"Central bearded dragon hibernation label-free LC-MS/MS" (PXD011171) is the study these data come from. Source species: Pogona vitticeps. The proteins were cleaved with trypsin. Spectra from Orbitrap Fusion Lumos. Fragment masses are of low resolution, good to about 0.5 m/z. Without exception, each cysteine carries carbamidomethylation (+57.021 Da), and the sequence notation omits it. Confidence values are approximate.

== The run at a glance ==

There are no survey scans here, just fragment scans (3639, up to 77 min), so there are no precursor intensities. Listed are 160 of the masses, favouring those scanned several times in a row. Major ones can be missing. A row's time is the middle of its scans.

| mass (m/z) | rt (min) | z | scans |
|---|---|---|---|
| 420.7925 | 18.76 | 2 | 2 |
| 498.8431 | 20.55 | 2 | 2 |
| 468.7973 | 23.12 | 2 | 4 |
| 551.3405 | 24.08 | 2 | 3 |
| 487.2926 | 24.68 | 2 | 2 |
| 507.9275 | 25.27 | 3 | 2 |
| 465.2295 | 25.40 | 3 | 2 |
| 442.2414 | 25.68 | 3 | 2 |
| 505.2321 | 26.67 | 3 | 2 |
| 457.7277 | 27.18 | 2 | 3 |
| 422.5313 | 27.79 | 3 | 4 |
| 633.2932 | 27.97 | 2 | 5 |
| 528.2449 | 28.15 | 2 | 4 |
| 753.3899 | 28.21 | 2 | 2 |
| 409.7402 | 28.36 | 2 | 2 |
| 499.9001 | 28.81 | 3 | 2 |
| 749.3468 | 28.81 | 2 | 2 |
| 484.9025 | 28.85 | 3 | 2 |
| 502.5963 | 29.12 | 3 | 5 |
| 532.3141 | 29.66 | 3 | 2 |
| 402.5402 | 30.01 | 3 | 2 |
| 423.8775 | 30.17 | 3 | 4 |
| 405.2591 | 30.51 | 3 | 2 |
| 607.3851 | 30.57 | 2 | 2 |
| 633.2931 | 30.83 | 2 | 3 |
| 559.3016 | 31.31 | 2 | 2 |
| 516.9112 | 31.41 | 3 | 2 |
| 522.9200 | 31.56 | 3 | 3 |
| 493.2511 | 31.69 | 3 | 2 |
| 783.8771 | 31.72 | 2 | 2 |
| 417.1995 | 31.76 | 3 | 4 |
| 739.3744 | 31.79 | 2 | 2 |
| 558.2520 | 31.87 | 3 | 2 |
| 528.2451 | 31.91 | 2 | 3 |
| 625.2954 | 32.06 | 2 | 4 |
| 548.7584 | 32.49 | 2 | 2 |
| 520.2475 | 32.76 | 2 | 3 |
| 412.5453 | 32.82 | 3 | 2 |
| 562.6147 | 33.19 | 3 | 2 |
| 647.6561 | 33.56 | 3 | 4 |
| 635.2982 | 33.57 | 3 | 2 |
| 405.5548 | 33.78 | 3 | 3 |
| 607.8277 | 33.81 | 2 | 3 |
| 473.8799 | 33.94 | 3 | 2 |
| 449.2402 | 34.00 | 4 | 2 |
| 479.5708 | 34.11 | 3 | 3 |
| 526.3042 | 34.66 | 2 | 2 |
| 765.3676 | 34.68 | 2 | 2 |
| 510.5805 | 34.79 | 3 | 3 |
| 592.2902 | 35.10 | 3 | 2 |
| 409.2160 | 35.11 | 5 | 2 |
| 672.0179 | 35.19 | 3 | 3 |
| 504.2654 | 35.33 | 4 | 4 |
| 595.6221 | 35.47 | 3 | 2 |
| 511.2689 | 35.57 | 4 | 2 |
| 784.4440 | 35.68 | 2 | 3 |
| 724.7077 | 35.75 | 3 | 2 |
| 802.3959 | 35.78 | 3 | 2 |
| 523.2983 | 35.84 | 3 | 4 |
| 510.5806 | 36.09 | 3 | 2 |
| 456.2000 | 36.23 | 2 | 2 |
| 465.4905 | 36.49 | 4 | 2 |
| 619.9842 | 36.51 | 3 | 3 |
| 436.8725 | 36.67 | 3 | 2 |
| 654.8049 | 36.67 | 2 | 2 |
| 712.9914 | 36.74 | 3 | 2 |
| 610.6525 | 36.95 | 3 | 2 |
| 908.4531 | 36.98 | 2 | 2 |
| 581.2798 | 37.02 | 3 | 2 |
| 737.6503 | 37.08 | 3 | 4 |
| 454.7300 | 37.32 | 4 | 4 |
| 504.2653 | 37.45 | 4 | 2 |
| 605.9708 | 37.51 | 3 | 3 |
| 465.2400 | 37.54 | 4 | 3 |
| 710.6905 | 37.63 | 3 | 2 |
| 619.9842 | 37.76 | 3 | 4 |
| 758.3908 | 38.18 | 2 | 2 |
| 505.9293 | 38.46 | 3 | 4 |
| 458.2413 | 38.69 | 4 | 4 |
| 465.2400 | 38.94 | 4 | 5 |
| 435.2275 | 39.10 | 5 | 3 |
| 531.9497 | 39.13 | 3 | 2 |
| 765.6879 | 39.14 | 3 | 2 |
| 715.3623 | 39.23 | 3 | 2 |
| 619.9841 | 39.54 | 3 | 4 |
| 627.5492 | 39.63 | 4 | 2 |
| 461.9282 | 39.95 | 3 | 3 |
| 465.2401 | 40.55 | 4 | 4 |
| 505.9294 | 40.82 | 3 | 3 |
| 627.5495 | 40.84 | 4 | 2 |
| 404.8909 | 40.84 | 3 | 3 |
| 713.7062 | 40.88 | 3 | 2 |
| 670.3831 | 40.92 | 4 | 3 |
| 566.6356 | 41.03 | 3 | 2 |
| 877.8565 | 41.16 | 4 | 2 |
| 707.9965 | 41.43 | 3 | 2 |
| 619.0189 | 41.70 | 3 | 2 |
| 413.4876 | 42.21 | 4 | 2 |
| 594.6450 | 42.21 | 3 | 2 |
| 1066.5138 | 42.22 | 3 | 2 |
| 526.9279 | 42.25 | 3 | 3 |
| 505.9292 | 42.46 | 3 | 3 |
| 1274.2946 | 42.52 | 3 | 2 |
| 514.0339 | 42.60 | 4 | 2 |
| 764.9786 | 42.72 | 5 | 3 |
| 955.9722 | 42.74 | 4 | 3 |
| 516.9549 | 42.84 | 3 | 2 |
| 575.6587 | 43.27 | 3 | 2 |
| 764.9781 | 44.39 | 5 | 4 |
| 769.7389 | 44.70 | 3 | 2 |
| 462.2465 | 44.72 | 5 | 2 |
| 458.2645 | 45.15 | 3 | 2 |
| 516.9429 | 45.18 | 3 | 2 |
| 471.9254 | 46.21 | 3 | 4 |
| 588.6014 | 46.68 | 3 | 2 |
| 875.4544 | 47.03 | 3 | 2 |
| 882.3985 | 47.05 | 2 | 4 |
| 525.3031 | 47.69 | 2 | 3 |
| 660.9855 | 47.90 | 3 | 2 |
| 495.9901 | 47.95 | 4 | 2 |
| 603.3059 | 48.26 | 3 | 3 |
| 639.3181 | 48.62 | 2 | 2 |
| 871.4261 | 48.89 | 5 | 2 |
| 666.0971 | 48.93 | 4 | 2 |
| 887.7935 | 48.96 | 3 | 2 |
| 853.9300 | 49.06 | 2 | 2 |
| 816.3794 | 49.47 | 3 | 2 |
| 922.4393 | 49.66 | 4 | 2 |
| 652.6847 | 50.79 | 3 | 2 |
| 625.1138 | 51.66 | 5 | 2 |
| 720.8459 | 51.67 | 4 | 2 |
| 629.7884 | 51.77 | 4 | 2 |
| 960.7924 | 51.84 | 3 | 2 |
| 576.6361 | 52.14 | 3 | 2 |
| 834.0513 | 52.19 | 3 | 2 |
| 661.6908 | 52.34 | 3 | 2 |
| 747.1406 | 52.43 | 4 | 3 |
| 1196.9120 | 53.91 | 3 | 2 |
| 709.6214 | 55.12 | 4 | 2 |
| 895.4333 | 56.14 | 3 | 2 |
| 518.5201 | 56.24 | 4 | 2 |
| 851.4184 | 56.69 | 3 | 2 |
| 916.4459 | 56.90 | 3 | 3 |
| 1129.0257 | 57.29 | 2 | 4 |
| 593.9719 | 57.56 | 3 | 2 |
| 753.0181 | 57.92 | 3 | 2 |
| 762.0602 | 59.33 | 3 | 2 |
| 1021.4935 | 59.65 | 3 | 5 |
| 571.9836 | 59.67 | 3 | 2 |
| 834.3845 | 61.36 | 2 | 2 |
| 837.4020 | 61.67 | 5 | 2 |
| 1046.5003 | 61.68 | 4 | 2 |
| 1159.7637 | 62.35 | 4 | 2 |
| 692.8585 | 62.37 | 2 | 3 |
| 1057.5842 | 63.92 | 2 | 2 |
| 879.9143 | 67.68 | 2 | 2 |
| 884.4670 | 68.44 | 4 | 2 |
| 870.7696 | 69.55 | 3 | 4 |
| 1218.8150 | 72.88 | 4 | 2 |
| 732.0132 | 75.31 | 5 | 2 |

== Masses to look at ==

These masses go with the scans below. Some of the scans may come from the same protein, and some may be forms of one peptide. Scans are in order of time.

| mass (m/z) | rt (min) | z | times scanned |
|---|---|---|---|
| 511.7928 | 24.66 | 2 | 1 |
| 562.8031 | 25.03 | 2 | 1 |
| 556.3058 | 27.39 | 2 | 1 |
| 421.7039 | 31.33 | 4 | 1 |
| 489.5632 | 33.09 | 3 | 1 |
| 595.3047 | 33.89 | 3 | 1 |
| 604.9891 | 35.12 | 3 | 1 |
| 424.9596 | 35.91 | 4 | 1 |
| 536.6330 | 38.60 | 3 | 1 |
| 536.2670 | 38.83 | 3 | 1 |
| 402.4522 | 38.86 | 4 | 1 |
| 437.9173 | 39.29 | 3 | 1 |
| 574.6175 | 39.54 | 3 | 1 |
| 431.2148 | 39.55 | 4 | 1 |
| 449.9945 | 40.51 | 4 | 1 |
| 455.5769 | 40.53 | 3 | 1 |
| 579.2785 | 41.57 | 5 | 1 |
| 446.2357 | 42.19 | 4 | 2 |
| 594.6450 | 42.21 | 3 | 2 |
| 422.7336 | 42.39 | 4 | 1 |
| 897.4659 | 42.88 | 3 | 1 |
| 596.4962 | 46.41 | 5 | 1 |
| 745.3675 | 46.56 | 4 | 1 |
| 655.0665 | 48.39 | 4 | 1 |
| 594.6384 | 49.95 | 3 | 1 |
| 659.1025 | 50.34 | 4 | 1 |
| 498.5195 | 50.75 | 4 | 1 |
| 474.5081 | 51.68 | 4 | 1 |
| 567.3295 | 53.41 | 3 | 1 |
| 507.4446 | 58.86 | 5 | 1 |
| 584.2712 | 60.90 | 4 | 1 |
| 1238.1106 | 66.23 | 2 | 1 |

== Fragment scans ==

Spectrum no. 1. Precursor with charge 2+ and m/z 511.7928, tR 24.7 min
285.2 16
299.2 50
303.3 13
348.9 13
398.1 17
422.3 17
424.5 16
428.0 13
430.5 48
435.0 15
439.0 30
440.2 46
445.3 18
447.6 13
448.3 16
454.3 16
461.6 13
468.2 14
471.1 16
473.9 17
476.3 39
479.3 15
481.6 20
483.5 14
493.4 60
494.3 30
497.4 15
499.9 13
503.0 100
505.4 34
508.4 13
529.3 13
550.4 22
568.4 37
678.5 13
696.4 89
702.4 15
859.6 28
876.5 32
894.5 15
Peak annotations: {"y3": 303.3, "y4": 440.2, "y5": 568.4, "y6": 696.4, "y6^2": 348.9, "y7": 859.6, "y7^2": 430.5, "b7": 876.5, "y3-H2O": 285.2, "b5-H2O": 702.4, "a2": 299.2, "prec-H2O^2": 503.0}
First choice: YYKKHGVK (99%)
From: Aconitate hydratase, mitochondrial (ACO2, A0A6J0T4R1)

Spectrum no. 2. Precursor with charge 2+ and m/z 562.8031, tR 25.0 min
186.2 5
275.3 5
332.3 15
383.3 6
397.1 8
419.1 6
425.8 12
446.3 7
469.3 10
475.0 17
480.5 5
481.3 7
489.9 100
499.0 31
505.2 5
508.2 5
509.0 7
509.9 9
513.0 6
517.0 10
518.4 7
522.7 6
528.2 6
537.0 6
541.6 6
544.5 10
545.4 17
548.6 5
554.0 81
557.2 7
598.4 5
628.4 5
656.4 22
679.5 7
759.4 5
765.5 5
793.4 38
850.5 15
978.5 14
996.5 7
Peak annotations: -
First choice: no confident match

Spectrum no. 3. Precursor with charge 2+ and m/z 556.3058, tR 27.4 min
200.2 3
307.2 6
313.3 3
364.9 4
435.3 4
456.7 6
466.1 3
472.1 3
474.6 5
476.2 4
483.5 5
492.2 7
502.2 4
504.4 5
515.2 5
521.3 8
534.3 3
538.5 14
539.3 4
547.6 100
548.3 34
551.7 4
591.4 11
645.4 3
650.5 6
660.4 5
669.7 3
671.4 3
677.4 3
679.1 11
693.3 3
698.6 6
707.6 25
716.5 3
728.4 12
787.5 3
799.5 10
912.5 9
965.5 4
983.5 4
Peak annotations: {"y2": 307.2, "y3": 435.3, "y4": 534.3, "y5": 591.4, "y6": 728.4, "y6^2": 364.9, "y7": 799.5, "y8": 912.5, "y9": 983.5, "b2": 200.2, "b3": 313.3, "b5": 521.3, "b7": 677.4, "b9": 965.5, "b5-NH3": 504.4, "b7-NH3": 660.4, "b8-H2O": 787.5, "prec-H2O^2": 547.6}
First choice: QALAHGVKCK (99%)
From: Aconitate hydratase, mitochondrial (ACO2, A0A6J0T4R1)

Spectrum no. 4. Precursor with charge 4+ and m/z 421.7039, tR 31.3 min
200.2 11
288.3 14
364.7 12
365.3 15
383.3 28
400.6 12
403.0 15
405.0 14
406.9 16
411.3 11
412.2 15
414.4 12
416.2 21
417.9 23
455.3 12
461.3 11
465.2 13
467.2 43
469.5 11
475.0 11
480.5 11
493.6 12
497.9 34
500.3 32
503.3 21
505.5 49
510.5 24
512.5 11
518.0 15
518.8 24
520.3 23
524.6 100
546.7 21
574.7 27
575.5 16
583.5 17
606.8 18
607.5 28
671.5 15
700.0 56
Peak annotations: {"y3": 383.3, "y4": 520.3, "y5": 607.5, "y10^2": 606.8, "y11^2": 671.5, "y12^2": 700.0, "y12^3": 467.2, "y13^3": 505.5, "y14^3": 524.6, "y3-H2O": 365.3, "y4-NH3": 503.3}
First choice: LGDGESRTNFSHHAR (99%)
From: Lamin isoform X1 (LMNA, A0ABM5F3T8)

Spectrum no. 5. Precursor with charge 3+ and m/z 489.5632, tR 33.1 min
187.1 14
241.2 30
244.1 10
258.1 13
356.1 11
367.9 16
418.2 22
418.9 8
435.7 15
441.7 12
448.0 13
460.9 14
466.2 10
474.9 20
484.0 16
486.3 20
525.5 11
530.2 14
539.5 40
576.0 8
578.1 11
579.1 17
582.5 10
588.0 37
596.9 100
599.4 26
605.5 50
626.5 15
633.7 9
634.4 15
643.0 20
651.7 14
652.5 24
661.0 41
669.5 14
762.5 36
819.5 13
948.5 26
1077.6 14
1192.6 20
Peak annotations: {"b4": 486.3, "b5": 599.4, "b6": 762.5, "b7": 819.5, "b8": 948.5, "b8^2": 474.9, "b9": 1077.6, "b9^2": 539.5, "b10": 1192.6, "b10^2": 596.9, "b11^2": 661.0, "y2-NH3": 258.1, "b5-NH3": 582.5, "b10-H2O^2": 588.0}
First choice: KKNDIYGEEDQQ (99%)
From: Rab GDP dissociation inhibitor (GDI2, A0ABM5GLL2)

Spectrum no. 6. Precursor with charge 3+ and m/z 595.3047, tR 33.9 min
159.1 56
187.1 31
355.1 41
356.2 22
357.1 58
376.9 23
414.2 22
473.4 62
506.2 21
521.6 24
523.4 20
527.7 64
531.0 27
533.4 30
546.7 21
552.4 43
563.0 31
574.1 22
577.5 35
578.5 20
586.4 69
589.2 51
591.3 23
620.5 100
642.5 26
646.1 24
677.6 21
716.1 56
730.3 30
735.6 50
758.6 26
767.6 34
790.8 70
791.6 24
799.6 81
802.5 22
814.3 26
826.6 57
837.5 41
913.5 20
Peak annotations: {"y7": 802.5, "y11^2": 620.5, "y13^2": 735.6, "y14^2": 799.6, "y14^3": 533.4, "b2": 187.1, "b6": 642.5, "b12^2": 677.6, "b15^3": 546.7, "a2": 159.1, "y4-NH3 or y11^3": 414.2}
First choice: SVQDDPKIVHSM[Oxidation]NVAK (95%)
From: Nebulin isoform X1 (NEB, A0ABM5F1Q5)

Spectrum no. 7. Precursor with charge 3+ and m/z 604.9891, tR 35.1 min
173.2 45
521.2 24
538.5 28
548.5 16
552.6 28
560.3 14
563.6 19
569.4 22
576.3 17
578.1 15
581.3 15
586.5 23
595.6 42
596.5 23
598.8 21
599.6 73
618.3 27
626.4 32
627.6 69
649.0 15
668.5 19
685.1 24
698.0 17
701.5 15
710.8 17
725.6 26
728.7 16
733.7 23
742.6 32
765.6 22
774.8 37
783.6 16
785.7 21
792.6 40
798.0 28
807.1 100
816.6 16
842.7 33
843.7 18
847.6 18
Peak annotations: {"y7": 816.6, "y11^2": 627.6, "y13^2": 742.6, "y14^2": 807.1, "y14^3": 538.5, "y15^3": 576.3, "b5": 560.3, "a2": 173.2, "y12^2 or b12^2": 685.1}
First choice: SIEDDPKLVHSM[Oxidation]KVAK (90%)
From: Nebulin isoform X1 (NEB, A0ABM5F1Q5)

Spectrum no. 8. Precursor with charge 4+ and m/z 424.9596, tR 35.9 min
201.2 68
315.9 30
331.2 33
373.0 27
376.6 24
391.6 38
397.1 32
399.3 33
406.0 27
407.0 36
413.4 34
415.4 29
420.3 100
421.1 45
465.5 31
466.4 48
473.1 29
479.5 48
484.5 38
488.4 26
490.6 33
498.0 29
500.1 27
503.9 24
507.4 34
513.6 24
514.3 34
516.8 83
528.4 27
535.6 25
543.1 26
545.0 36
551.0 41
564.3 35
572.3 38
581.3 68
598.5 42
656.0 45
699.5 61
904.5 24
Peak annotations: {"y3": 413.4, "y7": 904.5, "y8^2": 516.8, "y9^2": 598.5, "y10^2": 656.0, "y11^2": 699.5, "y12^3": 490.6, "y13^3": 528.4, "b7^2": 397.1, "b9^2": 543.1, "a2": 201.2}
First choice: DIASDYKYKEAHEK (99%)
From: Nebulin isoform X1 (NEB, A0ABM5F1Q5)

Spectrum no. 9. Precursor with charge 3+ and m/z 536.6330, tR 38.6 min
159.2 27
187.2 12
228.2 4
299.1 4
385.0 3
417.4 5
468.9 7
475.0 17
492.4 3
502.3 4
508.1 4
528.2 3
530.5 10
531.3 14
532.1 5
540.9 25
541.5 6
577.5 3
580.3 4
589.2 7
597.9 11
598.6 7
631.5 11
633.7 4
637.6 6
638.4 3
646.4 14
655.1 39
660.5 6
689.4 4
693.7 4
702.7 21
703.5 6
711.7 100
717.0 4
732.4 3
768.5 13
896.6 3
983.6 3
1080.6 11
Peak annotations: {"y3": 417.4, "y4": 530.5, "y5": 631.5, "y6": 768.5, "y6^2": 385.0, "y7": 896.6, "y8": 983.6, "y8^2": 492.4, "y9": 1080.6, "y9^2": 540.9, "y10^2": 597.9, "y11^2": 655.1, "y12^2": 711.7, "y12^3": 475.0, "b2": 187.2, "y12-H2O^2": 702.7, "a2": 159.2}
First choice: SVLNNPSKHTIIER (99%)
From: Voltage-dependent L-type calcium channel subunit beta-1 (CACNB1, A0ABM5GRN2)

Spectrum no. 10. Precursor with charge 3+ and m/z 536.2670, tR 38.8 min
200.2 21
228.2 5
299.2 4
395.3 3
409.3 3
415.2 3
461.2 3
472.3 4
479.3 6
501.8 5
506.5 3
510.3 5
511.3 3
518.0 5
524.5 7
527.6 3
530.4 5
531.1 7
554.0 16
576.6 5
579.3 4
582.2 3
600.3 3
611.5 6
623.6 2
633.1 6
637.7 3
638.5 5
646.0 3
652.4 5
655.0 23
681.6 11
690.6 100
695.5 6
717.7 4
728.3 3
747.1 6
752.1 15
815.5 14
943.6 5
Peak annotations: {"y3": 395.3, "y5": 652.4, "y6": 815.5, "y7": 943.6, "y7^2": 472.3, "y8^2": 554.0, "y9^2": 611.5, "y10^2": 655.0, "y11^2": 690.6, "y12^2": 747.1, "b2": 228.2, "b3": 299.2, "y11-H2O^2": 681.6, "a2": 200.2}
First choice: NIASDYKYKEGYR (99%)
From: Nebulin isoform X1 (NEB, A0ABM5F1Q5)

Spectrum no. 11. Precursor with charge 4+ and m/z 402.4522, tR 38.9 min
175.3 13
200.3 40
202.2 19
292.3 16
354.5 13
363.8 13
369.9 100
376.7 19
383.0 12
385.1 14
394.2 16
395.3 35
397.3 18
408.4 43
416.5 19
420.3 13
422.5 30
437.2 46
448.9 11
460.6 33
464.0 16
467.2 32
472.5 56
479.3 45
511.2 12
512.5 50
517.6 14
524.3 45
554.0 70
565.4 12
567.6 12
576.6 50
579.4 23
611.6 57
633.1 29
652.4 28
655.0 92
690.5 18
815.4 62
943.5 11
Same neutral mass as scan 10, at another charge and at about the same time. The peaks in common include scan 10's y5, y6, y7, y7^2, y8^2, y9^2, y10^2 and y11^2.
Peak annotations: {"y1": 175.3, "y3": 395.3, "y4": 524.3, "y5": 652.4, "y6": 815.4, "y6^2": 408.4, "y7": 943.5, "y7^2": 472.5, "y8^2": 554.0, "y8^3": 369.9, "y9^2": 611.6, "y10^2": 655.0, "y10^3": 437.2, "y11^2": 690.5, "a2": 200.3}
First choice: NIASDYKYKEGYR (99%)
From: Nebulin isoform X1 (NEB, A0ABM5F1Q5)

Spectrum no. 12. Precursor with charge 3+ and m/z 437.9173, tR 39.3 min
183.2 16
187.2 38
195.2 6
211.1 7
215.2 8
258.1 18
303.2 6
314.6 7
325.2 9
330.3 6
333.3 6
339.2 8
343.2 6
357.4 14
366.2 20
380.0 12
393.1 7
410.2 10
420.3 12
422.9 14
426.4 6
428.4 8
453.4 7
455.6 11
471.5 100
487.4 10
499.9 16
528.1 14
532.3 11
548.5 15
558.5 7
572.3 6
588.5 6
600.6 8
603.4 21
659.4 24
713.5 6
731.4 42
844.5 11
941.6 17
Peak annotations: {"y3": 333.3, "y5": 532.3, "y6": 603.4, "y7": 731.4, "y7^2": 366.2, "y8": 844.5, "y8^2": 422.9, "y9": 941.6, "y9^2": 471.5, "y9^3": 314.6, "y10^2": 528.1, "b2": 187.2, "b3": 258.1, "b9^2": 426.4, "y7-H2O": 713.5, "y7-H2O^2": 357.4, "a4": 343.2}
First choice: ADAIPIQAAKASR (99%)
From: Nebulin isoform X1 (NEB, A0ABM5F1Q5)

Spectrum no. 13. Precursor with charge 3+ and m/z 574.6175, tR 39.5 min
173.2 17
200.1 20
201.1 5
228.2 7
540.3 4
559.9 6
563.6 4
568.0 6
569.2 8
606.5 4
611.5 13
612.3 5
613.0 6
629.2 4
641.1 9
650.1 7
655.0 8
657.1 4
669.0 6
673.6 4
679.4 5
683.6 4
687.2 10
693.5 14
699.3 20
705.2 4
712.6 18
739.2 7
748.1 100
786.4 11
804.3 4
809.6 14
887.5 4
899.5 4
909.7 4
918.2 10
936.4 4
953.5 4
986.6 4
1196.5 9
Peak annotations: {"y9^2": 611.5, "y10^2": 669.0, "y11^2": 712.6, "y12^2": 748.1, "y13^2": 804.3, "b2": 228.2, "a2": 200.1}
First choice: NIASDYKYKEAYEK (90%)
From: Nebulin isoform X1 (NEB, A0ABM5F1Q5)

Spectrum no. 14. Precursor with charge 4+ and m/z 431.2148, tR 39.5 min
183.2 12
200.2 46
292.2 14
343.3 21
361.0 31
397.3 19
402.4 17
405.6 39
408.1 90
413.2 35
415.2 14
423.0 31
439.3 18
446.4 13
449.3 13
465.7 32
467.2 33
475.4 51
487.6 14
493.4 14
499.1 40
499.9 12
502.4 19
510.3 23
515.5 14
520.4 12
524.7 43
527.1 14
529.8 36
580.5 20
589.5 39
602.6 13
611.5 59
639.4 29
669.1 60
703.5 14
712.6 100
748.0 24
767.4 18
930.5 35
The same neutral mass as scan 13, in a different charge state and at about the same time. Recurring here: that scan's y9^2, y10^2, y11^2 and y12^2.
Peak annotations: {"y3": 439.3, "y4": 510.3, "y5": 639.4, "y6": 767.4, "y7": 930.5, "y7^2": 465.7, "y8^2": 529.8, "y9^2": 611.5, "y9^3": 408.1, "y10^2": 669.1, "y10^3": 446.4, "y11^2": 712.6, "y11^3": 475.4, "y12^2": 748.0, "y12^3": 499.1, "y9-H2O^2": 602.6, "y11-H2O^2": 703.5, "a2": 200.2}
First choice: NIASDYKYKEAYEK (99%)
From: Nebulin isoform X1 (NEB, A0ABM5F1Q5)

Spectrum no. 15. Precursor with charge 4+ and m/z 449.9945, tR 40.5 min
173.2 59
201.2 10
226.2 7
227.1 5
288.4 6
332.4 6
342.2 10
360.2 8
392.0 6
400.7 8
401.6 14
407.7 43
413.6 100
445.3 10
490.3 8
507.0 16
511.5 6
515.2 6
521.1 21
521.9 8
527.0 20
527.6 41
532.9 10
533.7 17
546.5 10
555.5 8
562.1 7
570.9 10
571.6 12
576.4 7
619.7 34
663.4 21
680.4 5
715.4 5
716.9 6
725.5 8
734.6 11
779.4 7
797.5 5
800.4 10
Against scan 7, the neutral mass is about 16.00 Da lighter. Moved by the same mass, divided by the ion's charge: scan 7's y7 to 800.4, y11^2 to 619.7, y13^2 to 734.6.
Peak annotations: {"y5": 576.4, "y6": 663.4, "y7": 800.4, "y7^2": 400.7, "y9^2": 507.0, "y11^2": 619.7, "y11^3": 413.6, "y13^2": 734.6, "b2": 201.2, "b14^3": 527.6, "y13-H2O^2": 725.5, "a2": 173.2, "y4 or b4": 445.3, "y10^2 or y15^3": 570.9}
First choice: SIEDDPKLVHSMKVAK (99%)
From: Nebulin isoform X1 (NEB, A0ABM5F1Q5)

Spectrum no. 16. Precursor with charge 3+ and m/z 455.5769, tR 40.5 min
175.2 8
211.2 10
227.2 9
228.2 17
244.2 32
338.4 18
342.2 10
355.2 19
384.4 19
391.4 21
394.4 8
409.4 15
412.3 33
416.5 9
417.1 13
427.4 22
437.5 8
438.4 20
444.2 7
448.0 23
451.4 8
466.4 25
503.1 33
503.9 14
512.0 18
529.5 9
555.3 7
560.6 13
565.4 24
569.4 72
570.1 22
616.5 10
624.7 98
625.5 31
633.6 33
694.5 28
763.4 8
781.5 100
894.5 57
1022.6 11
Peak annotations: {"y1": 175.2, "y2": 338.4, "y3": 466.4, "y4": 565.4, "y5": 694.5, "y6": 781.5, "y6^2": 391.4, "y7": 894.5, "y7^2": 448.0, "y8": 1022.6, "y8^2": 512.0, "y9^2": 569.4, "y10^2": 633.6, "b2": 228.2, "y6-H2O": 763.4, "b2-NH3": 211.2}
First choice: VQDQLSEVKYR (99%)
From: Nebulin isoform X1 (NEB, A0ABM5F1Q5)

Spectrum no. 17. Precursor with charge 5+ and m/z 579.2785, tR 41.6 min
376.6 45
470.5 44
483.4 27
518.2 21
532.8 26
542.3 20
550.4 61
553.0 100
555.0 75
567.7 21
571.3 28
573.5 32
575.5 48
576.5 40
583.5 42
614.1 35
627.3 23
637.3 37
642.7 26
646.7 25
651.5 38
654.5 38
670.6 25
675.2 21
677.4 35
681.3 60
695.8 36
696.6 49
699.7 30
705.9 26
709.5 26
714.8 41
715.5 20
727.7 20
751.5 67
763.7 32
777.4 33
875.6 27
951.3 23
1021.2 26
Peak annotations: {"y4": 470.5, "y5": 583.5, "y6": 654.5, "y7": 751.5, "y12^2": 614.1, "y13^2": 670.6, "b10^2": 627.3, "b12^2": 777.4, "b17^2": 1021.2, "b17^3": 681.3}
First choice: YKETFNQERGHYIGSDDTPALSHAR (90%)
From: Nebulin isoform X1 (NEB, A0ABM5F1Q5)

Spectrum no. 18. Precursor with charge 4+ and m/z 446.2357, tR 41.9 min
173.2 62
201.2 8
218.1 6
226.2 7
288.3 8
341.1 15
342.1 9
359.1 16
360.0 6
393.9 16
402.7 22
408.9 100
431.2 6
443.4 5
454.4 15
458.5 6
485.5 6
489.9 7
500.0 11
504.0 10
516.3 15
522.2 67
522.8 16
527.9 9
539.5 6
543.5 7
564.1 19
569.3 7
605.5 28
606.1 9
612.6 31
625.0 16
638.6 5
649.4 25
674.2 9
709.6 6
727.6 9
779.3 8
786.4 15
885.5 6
Peak annotations: {"y2": 218.1, "y4": 431.2, "y6": 649.4, "y7": 786.4, "y7^2": 393.9, "y8": 885.5, "y8^2": 443.4, "y9^2": 500.0, "y10^2": 564.1, "y11^2": 612.6, "y11^3": 408.9, "y13^2": 727.6, "y13^3": 485.5, "b2": 201.2, "b9-H2O^2": 489.9, "a2": 173.2, "y14-H2O^3 or b14^3": 522.2}
First choice: SLQDDPKLVHSMNVAK (50%) or SIQDDPKLVHSMNVAK (50%)
Mass alone cannot separate the I and L versions.
From: Nebulin isoform X1 (NEB, A0ABM5F1Q5)

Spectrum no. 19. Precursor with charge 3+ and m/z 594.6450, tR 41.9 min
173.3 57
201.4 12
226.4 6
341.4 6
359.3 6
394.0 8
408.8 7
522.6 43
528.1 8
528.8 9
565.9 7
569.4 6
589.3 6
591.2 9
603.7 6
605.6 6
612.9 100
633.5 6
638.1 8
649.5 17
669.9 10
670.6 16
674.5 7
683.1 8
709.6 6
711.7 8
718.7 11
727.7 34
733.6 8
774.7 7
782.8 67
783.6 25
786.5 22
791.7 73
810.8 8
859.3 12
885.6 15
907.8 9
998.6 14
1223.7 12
Peak annotations: {"y6": 649.5, "y7": 786.5, "y7^2": 394.0, "y8": 885.6, "y9": 998.6, "y11": 1223.7, "y11^3": 408.8, "y12^2": 669.9, "y13^2": 727.7, "y14^2": 791.7, "y14^3": 528.1, "y15^3": 565.9, "b13^2": 733.6, "b14^2": 782.8, "b14^3": 522.6, "y11-H2O^2": 603.7, "y13-H2O^2": 718.7, "a2": 173.3}
First choice: SLQDDPKLVHSMNVAK (50%) or SIQDDPKLVHSMNVAK (50%)
Mass alone cannot separate the I and L versions.
From: Nebulin isoform X1 (NEB, A0ABM5F1Q5)

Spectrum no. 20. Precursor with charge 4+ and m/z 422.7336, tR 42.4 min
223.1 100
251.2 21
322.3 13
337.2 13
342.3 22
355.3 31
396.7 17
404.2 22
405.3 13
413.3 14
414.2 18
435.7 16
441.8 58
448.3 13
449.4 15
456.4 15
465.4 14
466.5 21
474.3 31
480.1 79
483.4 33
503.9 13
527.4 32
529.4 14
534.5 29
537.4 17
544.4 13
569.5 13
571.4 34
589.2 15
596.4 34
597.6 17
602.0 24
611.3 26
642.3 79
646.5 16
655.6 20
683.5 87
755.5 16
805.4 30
Peak annotations: {"y3": 355.3, "y4": 483.4, "y5": 596.4, "y6": 683.5, "y6^2": 342.3, "y10^2": 527.4, "y11^3": 404.2, "y12^3": 441.8, "y13^3": 480.1, "b2": 251.2, "y3-H2O": 337.2, "a2": 223.1, "y5+i": 597.6}
First choice: SYDIRADAISIKHAK (99%)
From: Nebulin isoform X1 (NEB, A0ABM5F1Q5)

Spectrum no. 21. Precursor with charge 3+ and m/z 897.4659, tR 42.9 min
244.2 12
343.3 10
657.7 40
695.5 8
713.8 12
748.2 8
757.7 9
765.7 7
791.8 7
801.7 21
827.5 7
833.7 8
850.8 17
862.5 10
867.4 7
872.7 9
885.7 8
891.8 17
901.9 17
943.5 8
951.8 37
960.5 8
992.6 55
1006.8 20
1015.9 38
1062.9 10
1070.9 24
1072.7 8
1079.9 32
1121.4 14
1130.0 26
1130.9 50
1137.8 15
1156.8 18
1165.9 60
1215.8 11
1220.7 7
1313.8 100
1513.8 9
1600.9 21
Peak annotations: {"y6": 695.5, "y9": 992.6, "y12": 1313.8, "y12^2": 657.7, "y13^2": 713.8, "y14": 1513.8, "y14^2": 757.7, "y15": 1600.9, "y16^2": 850.8, "y18^2": 951.8, "y19^2": 1015.9, "y20^2": 1079.9, "y21^2": 1130.0, "y22^2": 1165.9, "b22^2": 1062.9, "y15-H2O^2": 791.8, "y19-H2O^2": 1006.8, "y21-H2O^2": 1121.4, "y22-H2O^2": 1156.8, "b3-H2O": 244.2, "b4-H2O": 343.3, "b9-H2O": 872.7, "b11-H2O": 1072.7, "a9": 862.5, "y24-H2O^3 or b25-H2O^3": 833.7, "y20-H2O^2 or y20-NH3^2": 1070.9, "prec-H2O^3": 891.8}
First choice: SSSVATQQTTVSSIPSHPSIAGKTYR (99%)
From: Nebulin isoform X1 (NEB, A0ABM5F1Q5)

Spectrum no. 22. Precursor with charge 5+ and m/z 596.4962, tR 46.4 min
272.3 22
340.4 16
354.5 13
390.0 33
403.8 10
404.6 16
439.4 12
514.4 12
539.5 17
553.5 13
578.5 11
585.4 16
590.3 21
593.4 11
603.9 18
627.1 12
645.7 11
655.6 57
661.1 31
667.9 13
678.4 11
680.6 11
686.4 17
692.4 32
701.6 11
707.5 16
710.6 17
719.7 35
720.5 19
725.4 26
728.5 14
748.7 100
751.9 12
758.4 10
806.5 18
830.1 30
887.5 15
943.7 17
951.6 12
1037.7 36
Peak annotations: {"y2": 272.3, "y4": 514.4, "y5": 585.4, "y11^2": 627.1, "y12^2": 655.6, "y13^2": 719.7, "y14^2": 748.7, "y15^2": 830.1, "y19^2": 1037.7, "y19^3": 692.4, "y20^3": 725.4, "y21^3": 758.4, "b6": 707.5, "b6^2": 354.5, "b7": 806.5, "b7^2": 403.8, "b10^2": 539.5, "b11^2": 603.9, "b12^2": 661.1, "b5-H2O": 590.3}
First choice: HGVKWVVVGDENYGEGSSREHAALEPR (99%)
From: Aconitate hydratase, mitochondrial (ACO2, A0A6J0T4R1)

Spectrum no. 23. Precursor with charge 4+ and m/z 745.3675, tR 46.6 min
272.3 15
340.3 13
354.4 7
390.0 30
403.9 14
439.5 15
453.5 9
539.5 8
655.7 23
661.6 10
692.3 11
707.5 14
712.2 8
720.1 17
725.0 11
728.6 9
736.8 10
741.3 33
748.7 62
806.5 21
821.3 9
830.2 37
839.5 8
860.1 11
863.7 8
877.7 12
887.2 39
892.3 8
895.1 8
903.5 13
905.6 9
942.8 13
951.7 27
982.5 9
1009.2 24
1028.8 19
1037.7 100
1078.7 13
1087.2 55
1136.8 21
The same neutral mass as scan 22, at another charge and at about the same time. Shared peaks include scan 22's b10^2, y2, y12^2, y13^2, y14^2, y15^2, y19^2 and y19^3.
Peak annotations: {"y2": 272.3, "y9": 1078.7, "y12^2": 655.7, "y13^2": 720.1, "y14^2": 748.7, "y15^2": 830.2, "y16^2": 887.2, "y17^2": 951.7, "y18^2": 1009.2, "y19^2": 1037.7, "y19^3": 692.3, "y20^2": 1087.2, "y21^2": 1136.8, "b6": 707.5, "b6^2": 354.4, "b7": 806.5, "b7^2": 403.9, "b8": 905.6, "b8^2": 453.5, "b10^2": 539.5, "b25^3": 903.5, "prec-H2O^4": 741.3}
First choice: HGVKWVVVGDENYGEGSSREHAALEPR (99%)
From: Aconitate hydratase, mitochondrial (ACO2, A0A6J0T4R1)

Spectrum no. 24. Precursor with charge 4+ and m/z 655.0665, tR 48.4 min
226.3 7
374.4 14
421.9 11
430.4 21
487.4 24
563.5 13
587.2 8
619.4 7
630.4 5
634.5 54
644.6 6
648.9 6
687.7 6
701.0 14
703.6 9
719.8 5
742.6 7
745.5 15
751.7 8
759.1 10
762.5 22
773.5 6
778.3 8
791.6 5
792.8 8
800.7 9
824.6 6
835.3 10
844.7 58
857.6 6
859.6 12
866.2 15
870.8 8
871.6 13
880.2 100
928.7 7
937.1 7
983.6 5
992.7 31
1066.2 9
Peak annotations: {"y3": 374.4, "y4": 487.4, "y5": 634.5, "y6": 762.5, "y7": 859.6, "b11^2": 644.6, "b12^2": 701.0, "b13^2": 751.7, "b15^2": 844.7, "b15^3": 563.5, "b16^2": 880.2, "b17^2": 928.7, "b18^2": 992.7, "b19^2": 1066.2, "y6-NH3": 745.5, "y15-H2O^2": 857.6, "b13-H2O^2": 742.6, "b18-H2O^2": 983.6}
First choice: SSGEEMKHTYHLTADAPQFIQAR (99%)
From: Nebulin isoform X1 (NEB, A0ABM5F1Q5)

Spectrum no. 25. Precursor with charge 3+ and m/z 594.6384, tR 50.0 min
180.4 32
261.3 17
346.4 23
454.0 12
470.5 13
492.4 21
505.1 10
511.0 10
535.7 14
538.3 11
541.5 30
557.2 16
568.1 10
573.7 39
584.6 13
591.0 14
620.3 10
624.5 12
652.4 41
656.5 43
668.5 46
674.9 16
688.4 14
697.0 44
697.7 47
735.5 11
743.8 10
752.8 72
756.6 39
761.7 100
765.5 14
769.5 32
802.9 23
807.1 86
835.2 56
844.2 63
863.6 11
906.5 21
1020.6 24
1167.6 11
Peak annotations: {"y4": 470.5, "y5": 541.5, "y6": 656.5, "y7": 769.5, "y8": 906.5, "y8^2": 454.0, "y9": 1020.6, "y9^2": 511.0, "y10": 1167.6, "y10^2": 584.6, "y11^2": 620.3, "y12^2": 668.5, "y13^2": 697.0, "y14^2": 761.7, "y15^2": 835.2, "y15^3": 557.2, "b2": 261.3}
First choice: IM[Oxidation]EGPAFNHLDAPVVR (99%)
From: Pyruvate dehydrogenase E1 component subunit beta (PDHB, A0A6J0TU79)

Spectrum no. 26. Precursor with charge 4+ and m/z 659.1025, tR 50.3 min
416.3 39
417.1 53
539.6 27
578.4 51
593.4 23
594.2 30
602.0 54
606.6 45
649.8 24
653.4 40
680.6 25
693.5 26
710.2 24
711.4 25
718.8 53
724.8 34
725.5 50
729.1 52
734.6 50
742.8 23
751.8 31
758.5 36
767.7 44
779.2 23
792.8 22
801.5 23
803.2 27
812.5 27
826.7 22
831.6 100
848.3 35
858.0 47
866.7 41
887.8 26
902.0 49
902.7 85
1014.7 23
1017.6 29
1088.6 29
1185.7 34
Peak annotations: {"y5": 606.6, "y6": 734.6, "y7": 831.6, "y7^2": 416.3, "y8": 902.7, "y9": 1017.6, "y10": 1088.6, "y11": 1185.7, "y11^2": 593.4, "y12^2": 649.8, "y13^2": 718.8, "y21^3": 812.5, "b12^2": 724.8, "b15^2": 866.7, "b15^3": 578.4, "b16^2": 902.0, "b16^3": 602.0, "b18^2": 1014.7}
First choice: AKNEDVIHKYHLPADAPQFIQAK (99%)
From: Nebulin isoform X1 (NEB, A0ABM5F1Q5)

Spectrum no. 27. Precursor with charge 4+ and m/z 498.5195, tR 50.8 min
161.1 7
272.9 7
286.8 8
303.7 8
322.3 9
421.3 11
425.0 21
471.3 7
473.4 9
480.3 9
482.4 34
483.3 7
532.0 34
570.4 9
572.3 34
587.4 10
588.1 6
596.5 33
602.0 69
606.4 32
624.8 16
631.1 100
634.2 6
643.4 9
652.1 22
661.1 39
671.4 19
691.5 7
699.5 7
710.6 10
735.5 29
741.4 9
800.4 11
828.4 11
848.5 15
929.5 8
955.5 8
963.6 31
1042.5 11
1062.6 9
Peak annotations: {"y3": 421.3, "y5": 606.4, "y5^2": 303.7, "y6": 735.5, "y7": 848.5, "y7^2": 425.0, "y8": 963.6, "y8^2": 482.4, "y9": 1062.6, "y9^2": 532.0, "y10^2": 596.5, "y11^2": 661.1, "y12^2": 710.6, "y16^3": 602.0, "y17^3": 631.1, "b6^2": 286.8, "b7": 671.4, "b8": 800.4, "b9": 929.5, "y10-H2O^2": 587.4, "y11-H2O^2": 652.1, "a2": 161.1, "a5": 473.4, "a7": 643.4, "b6 or b11^2": 572.3}
First choice: TSGRVAVEEVDLEGKFVR (99%)
From: Lamin isoform X1 (LMNA, A0ABM5F3T8)

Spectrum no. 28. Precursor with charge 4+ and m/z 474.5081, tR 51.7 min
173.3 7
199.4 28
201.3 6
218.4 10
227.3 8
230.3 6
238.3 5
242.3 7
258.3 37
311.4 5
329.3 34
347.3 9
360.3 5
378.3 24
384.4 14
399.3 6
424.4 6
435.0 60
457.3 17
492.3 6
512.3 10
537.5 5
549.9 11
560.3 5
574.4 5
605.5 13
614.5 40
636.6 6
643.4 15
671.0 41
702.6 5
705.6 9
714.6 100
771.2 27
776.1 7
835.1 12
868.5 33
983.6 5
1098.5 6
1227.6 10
Peak annotations: {"y4": 512.3, "y5": 643.4, "y7": 868.5, "y7^2": 435.0, "y8": 983.6, "y8^2": 492.3, "y9": 1098.5, "y9^2": 549.9, "y10": 1227.6, "y10^2": 614.5, "y11^2": 671.0, "y12^2": 714.6, "y13^2": 771.2, "y15^2": 835.1, "b2": 227.3, "b16^3": 574.4, "y10-H2O^2": 605.5, "y12-H2O^2": 705.6}
First choice: LIGALSIEDDPKMLHSR (99%)
From: Nebulin isoform X1 (NEB, A0ABM5F1Q5)

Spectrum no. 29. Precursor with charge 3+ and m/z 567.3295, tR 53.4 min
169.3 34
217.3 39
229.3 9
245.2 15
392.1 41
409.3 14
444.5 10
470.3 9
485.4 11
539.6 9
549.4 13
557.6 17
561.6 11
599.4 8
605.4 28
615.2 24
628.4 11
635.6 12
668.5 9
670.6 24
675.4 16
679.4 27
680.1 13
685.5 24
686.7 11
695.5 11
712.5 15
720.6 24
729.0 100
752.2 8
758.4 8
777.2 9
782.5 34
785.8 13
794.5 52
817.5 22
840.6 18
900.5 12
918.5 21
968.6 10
Peak annotations: {"y4": 444.5, "y5": 557.6, "y6": 685.5, "y7": 782.5, "y7^2": 392.1, "b6": 605.4, "b8": 817.5, "b9": 918.5, "y6-NH3": 668.5, "b4 or b8^2": 409.3, "prec-H2O^3": 561.6, "y6+i": 686.7}
First choice: GTIHPVPDTPQILLAK (99%)
From: Nebulin isoform X1 (NEB, A0ABM5F1Q5)

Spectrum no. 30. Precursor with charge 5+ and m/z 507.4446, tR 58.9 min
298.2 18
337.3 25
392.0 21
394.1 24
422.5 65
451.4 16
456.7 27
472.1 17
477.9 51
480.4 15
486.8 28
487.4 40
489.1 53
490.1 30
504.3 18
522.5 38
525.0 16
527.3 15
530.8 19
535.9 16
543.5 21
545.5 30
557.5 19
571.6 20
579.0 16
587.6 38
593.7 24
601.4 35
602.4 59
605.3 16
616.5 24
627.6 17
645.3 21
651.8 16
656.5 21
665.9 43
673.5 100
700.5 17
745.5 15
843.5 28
Peak annotations: {"y4": 487.4, "y5": 616.5, "y6": 673.5, "y6^2": 337.3, "y8": 843.5, "y8^2": 422.5, "y10^2": 522.5, "y11^2": 602.4, "b2": 298.2, "b5": 645.3, "b9^2": 601.4, "b10^2": 665.9}
First choice: CHAFEKEWLECAEGIGELRAK (99%)
From: NADH dehydrogenase [ubiquinone] iron-sulfur protein 5 (NDUFS5, A0A6J0UDM3)

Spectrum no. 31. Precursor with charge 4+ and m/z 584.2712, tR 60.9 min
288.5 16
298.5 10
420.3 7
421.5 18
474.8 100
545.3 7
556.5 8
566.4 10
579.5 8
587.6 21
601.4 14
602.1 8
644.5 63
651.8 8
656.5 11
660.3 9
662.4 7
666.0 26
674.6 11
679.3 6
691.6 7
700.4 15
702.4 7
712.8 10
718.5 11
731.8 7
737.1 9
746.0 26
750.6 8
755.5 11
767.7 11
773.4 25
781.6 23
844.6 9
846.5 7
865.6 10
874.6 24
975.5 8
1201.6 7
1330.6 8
Relative to scan 30, the neutral mass is about 199.13 Da lighter. Recurring here: scan 30's b2 and b10^2. Moved by the same mass: that scan's y4 to 288.5 (y2 here), y8 to 644.5 (y6 here).
Peak annotations: {"y2": 288.5, "y5": 587.6, "y6": 644.5, "y8": 844.6, "b2": 298.5, "b9": 1201.6, "b10": 1330.6, "b10^2": 666.0, "b11^2": 746.0, "b14^2": 874.6, "b11-H2O^2": 737.1, "b14-H2O^2": 865.6, "b9^2 or y15-H2O^3": 601.4, "b6-H2O or y7-H2O": 755.5, "b6 or y7": 773.4, "b12^2 or y13^2": 781.6}
First choice: CHAFEKEWLECAEGIGELR (99%)
From: NADH dehydrogenase [ubiquinone] iron-sulfur protein 5 (NDUFS5, A0A6J0UDM3)

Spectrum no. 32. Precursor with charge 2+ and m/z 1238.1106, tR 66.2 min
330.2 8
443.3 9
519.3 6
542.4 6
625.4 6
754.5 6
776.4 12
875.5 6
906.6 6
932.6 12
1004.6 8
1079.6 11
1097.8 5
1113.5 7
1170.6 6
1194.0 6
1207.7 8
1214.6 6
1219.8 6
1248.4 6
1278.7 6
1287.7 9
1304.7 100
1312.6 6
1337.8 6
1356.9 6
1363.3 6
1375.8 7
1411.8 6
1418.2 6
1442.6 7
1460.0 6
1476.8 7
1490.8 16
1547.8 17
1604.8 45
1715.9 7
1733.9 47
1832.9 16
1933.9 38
Peak annotations: {"y4": 519.3, "y7": 776.4, "y8": 875.5, "y9": 932.6, "y10": 1079.6, "y11": 1207.7, "y12": 1304.7, "y13": 1490.8, "y14": 1547.8, "y15": 1604.8, "y16": 1733.9, "y17": 1832.9, "y18": 1933.9, "b3": 330.2, "b4": 443.3, "b5": 542.4, "y12-NH3": 1287.7, "y16-H2O": 1715.9, "b6-H2O": 625.4}
First choice: TNNLVTVEGGWPQFGVGAEICAR (99%)
From: Pyruvate dehydrogenase E1 component subunit beta (PDHB, A0A6J0TU79)

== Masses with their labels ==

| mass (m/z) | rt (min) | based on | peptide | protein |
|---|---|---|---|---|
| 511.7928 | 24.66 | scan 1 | YYKKHGVK | ACO2 |
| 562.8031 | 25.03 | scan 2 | unknown | - |
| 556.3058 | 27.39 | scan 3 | QALAHGVKCK | ACO2 |
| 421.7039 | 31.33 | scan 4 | LGDGESRTNFSHHAR | LMNA |
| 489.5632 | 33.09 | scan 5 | KKNDIYGEEDQQ | GDI2 |
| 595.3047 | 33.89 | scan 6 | SVQDDPKIVHSM[Oxidation]NVAK | NEB |
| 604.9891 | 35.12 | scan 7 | SIEDDPKLVHSM[Oxidation]KVAK | NEB |
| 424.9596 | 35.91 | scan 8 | DIASDYKYKEAHEK | NEB |
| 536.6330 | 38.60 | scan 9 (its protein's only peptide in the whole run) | SVLNNPSKHTIIER | CACNB1 (rests on one peptide) |
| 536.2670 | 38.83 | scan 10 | NIASDYKYKEGYR | NEB |
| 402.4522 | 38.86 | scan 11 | NIASDYKYKEGYR | NEB |
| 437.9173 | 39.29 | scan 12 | ADAIPIQAAKASR | NEB |
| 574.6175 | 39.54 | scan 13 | NIASDYKYKEAYEK | NEB |
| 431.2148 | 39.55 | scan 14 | NIASDYKYKEAYEK | NEB |
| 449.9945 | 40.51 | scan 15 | SIEDDPKLVHSMKVAK | NEB |
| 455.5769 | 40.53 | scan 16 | VQDQLSEVKYR | NEB |
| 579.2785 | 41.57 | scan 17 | YKETFNQERGHYIGSDDTPALSHAR | NEB |
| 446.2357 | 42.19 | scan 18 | SLQDDPKLVHSMNVAK (I or L uncertain) | NEB |
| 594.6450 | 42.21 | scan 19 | SLQDDPKLVHSMNVAK (I or L uncertain) | NEB |
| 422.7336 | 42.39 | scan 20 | SYDIRADAISIKHAK | NEB |
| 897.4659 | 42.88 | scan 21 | SSSVATQQTTVSSIPSHPSIAGKTYR | NEB |
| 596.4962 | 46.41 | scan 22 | HGVKWVVVGDENYGEGSSREHAALEPR | ACO2 |
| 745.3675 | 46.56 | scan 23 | HGVKWVVVGDENYGEGSSREHAALEPR | ACO2 |
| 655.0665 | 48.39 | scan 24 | SSGEEMKHTYHLTADAPQFIQAR | NEB |
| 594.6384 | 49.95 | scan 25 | IM[Oxidation]EGPAFNHLDAPVVR | PDHB |
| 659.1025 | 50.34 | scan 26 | AKNEDVIHKYHLPADAPQFIQAK | NEB |
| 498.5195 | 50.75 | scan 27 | TSGRVAVEEVDLEGKFVR | LMNA |
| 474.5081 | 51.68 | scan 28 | LIGALSIEDDPKMLHSR | NEB |
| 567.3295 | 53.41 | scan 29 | GTIHPVPDTPQILLAK | NEB |
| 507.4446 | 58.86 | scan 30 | CHAFEKEWLECAEGIGELRAK | NDUFS5 |
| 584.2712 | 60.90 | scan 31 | CHAFEKEWLECAEGIGELR | NDUFS5 |
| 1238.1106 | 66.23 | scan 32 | TNNLVTVEGGWPQFGVGAEICAR | PDHB |

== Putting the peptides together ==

- Scans 1, 3, 22 and 23: 3 peptides of Aconitate hydratase, mitochondrial (ACO2, A0A6J0T4R1). These scans cover residues 404-413 and 651-681 of its 783 residues.
- Scans 4 and 27: 2 peptides of Lamin isoform X1 (LMNA, A0ABM5F3T8). These scans cover residues 497-529 of its 740 residues.
- Scans 6, 7, 8, 10, 11, 12, 13, 14, 15, 16, 17, 18, 19, 20, 21, 24, 26, 28 and 29: 15 peptides of Nebulin isoform X1 (NEB, A0ABM5F1Q5). These scans cover residues 126-136, 851-867, 1015-1037, 1259-1281, 1321-1334, 1344-1359, 2040-2052, 3049-3064, 3269-3281, 3292-3307, 3755-3768, 4223-4237, 4906-4930, 6109-6124 and 7204-7229 of its 7282 residues.
- Scans 25 and 32: 2 peptides of Pyruvate dehydrogenase E1 component subunit beta (PDHB, A0A6J0TU79). These scans cover residues 294-332 of its 367 residues.
- Scans 30 and 31: 2 peptides of NADH dehydrogenase [ubiquinone] iron-sulfur protein 5 (NDUFS5, A0A6J0UDM3). These scans cover residues 33-53 of its 101 residues.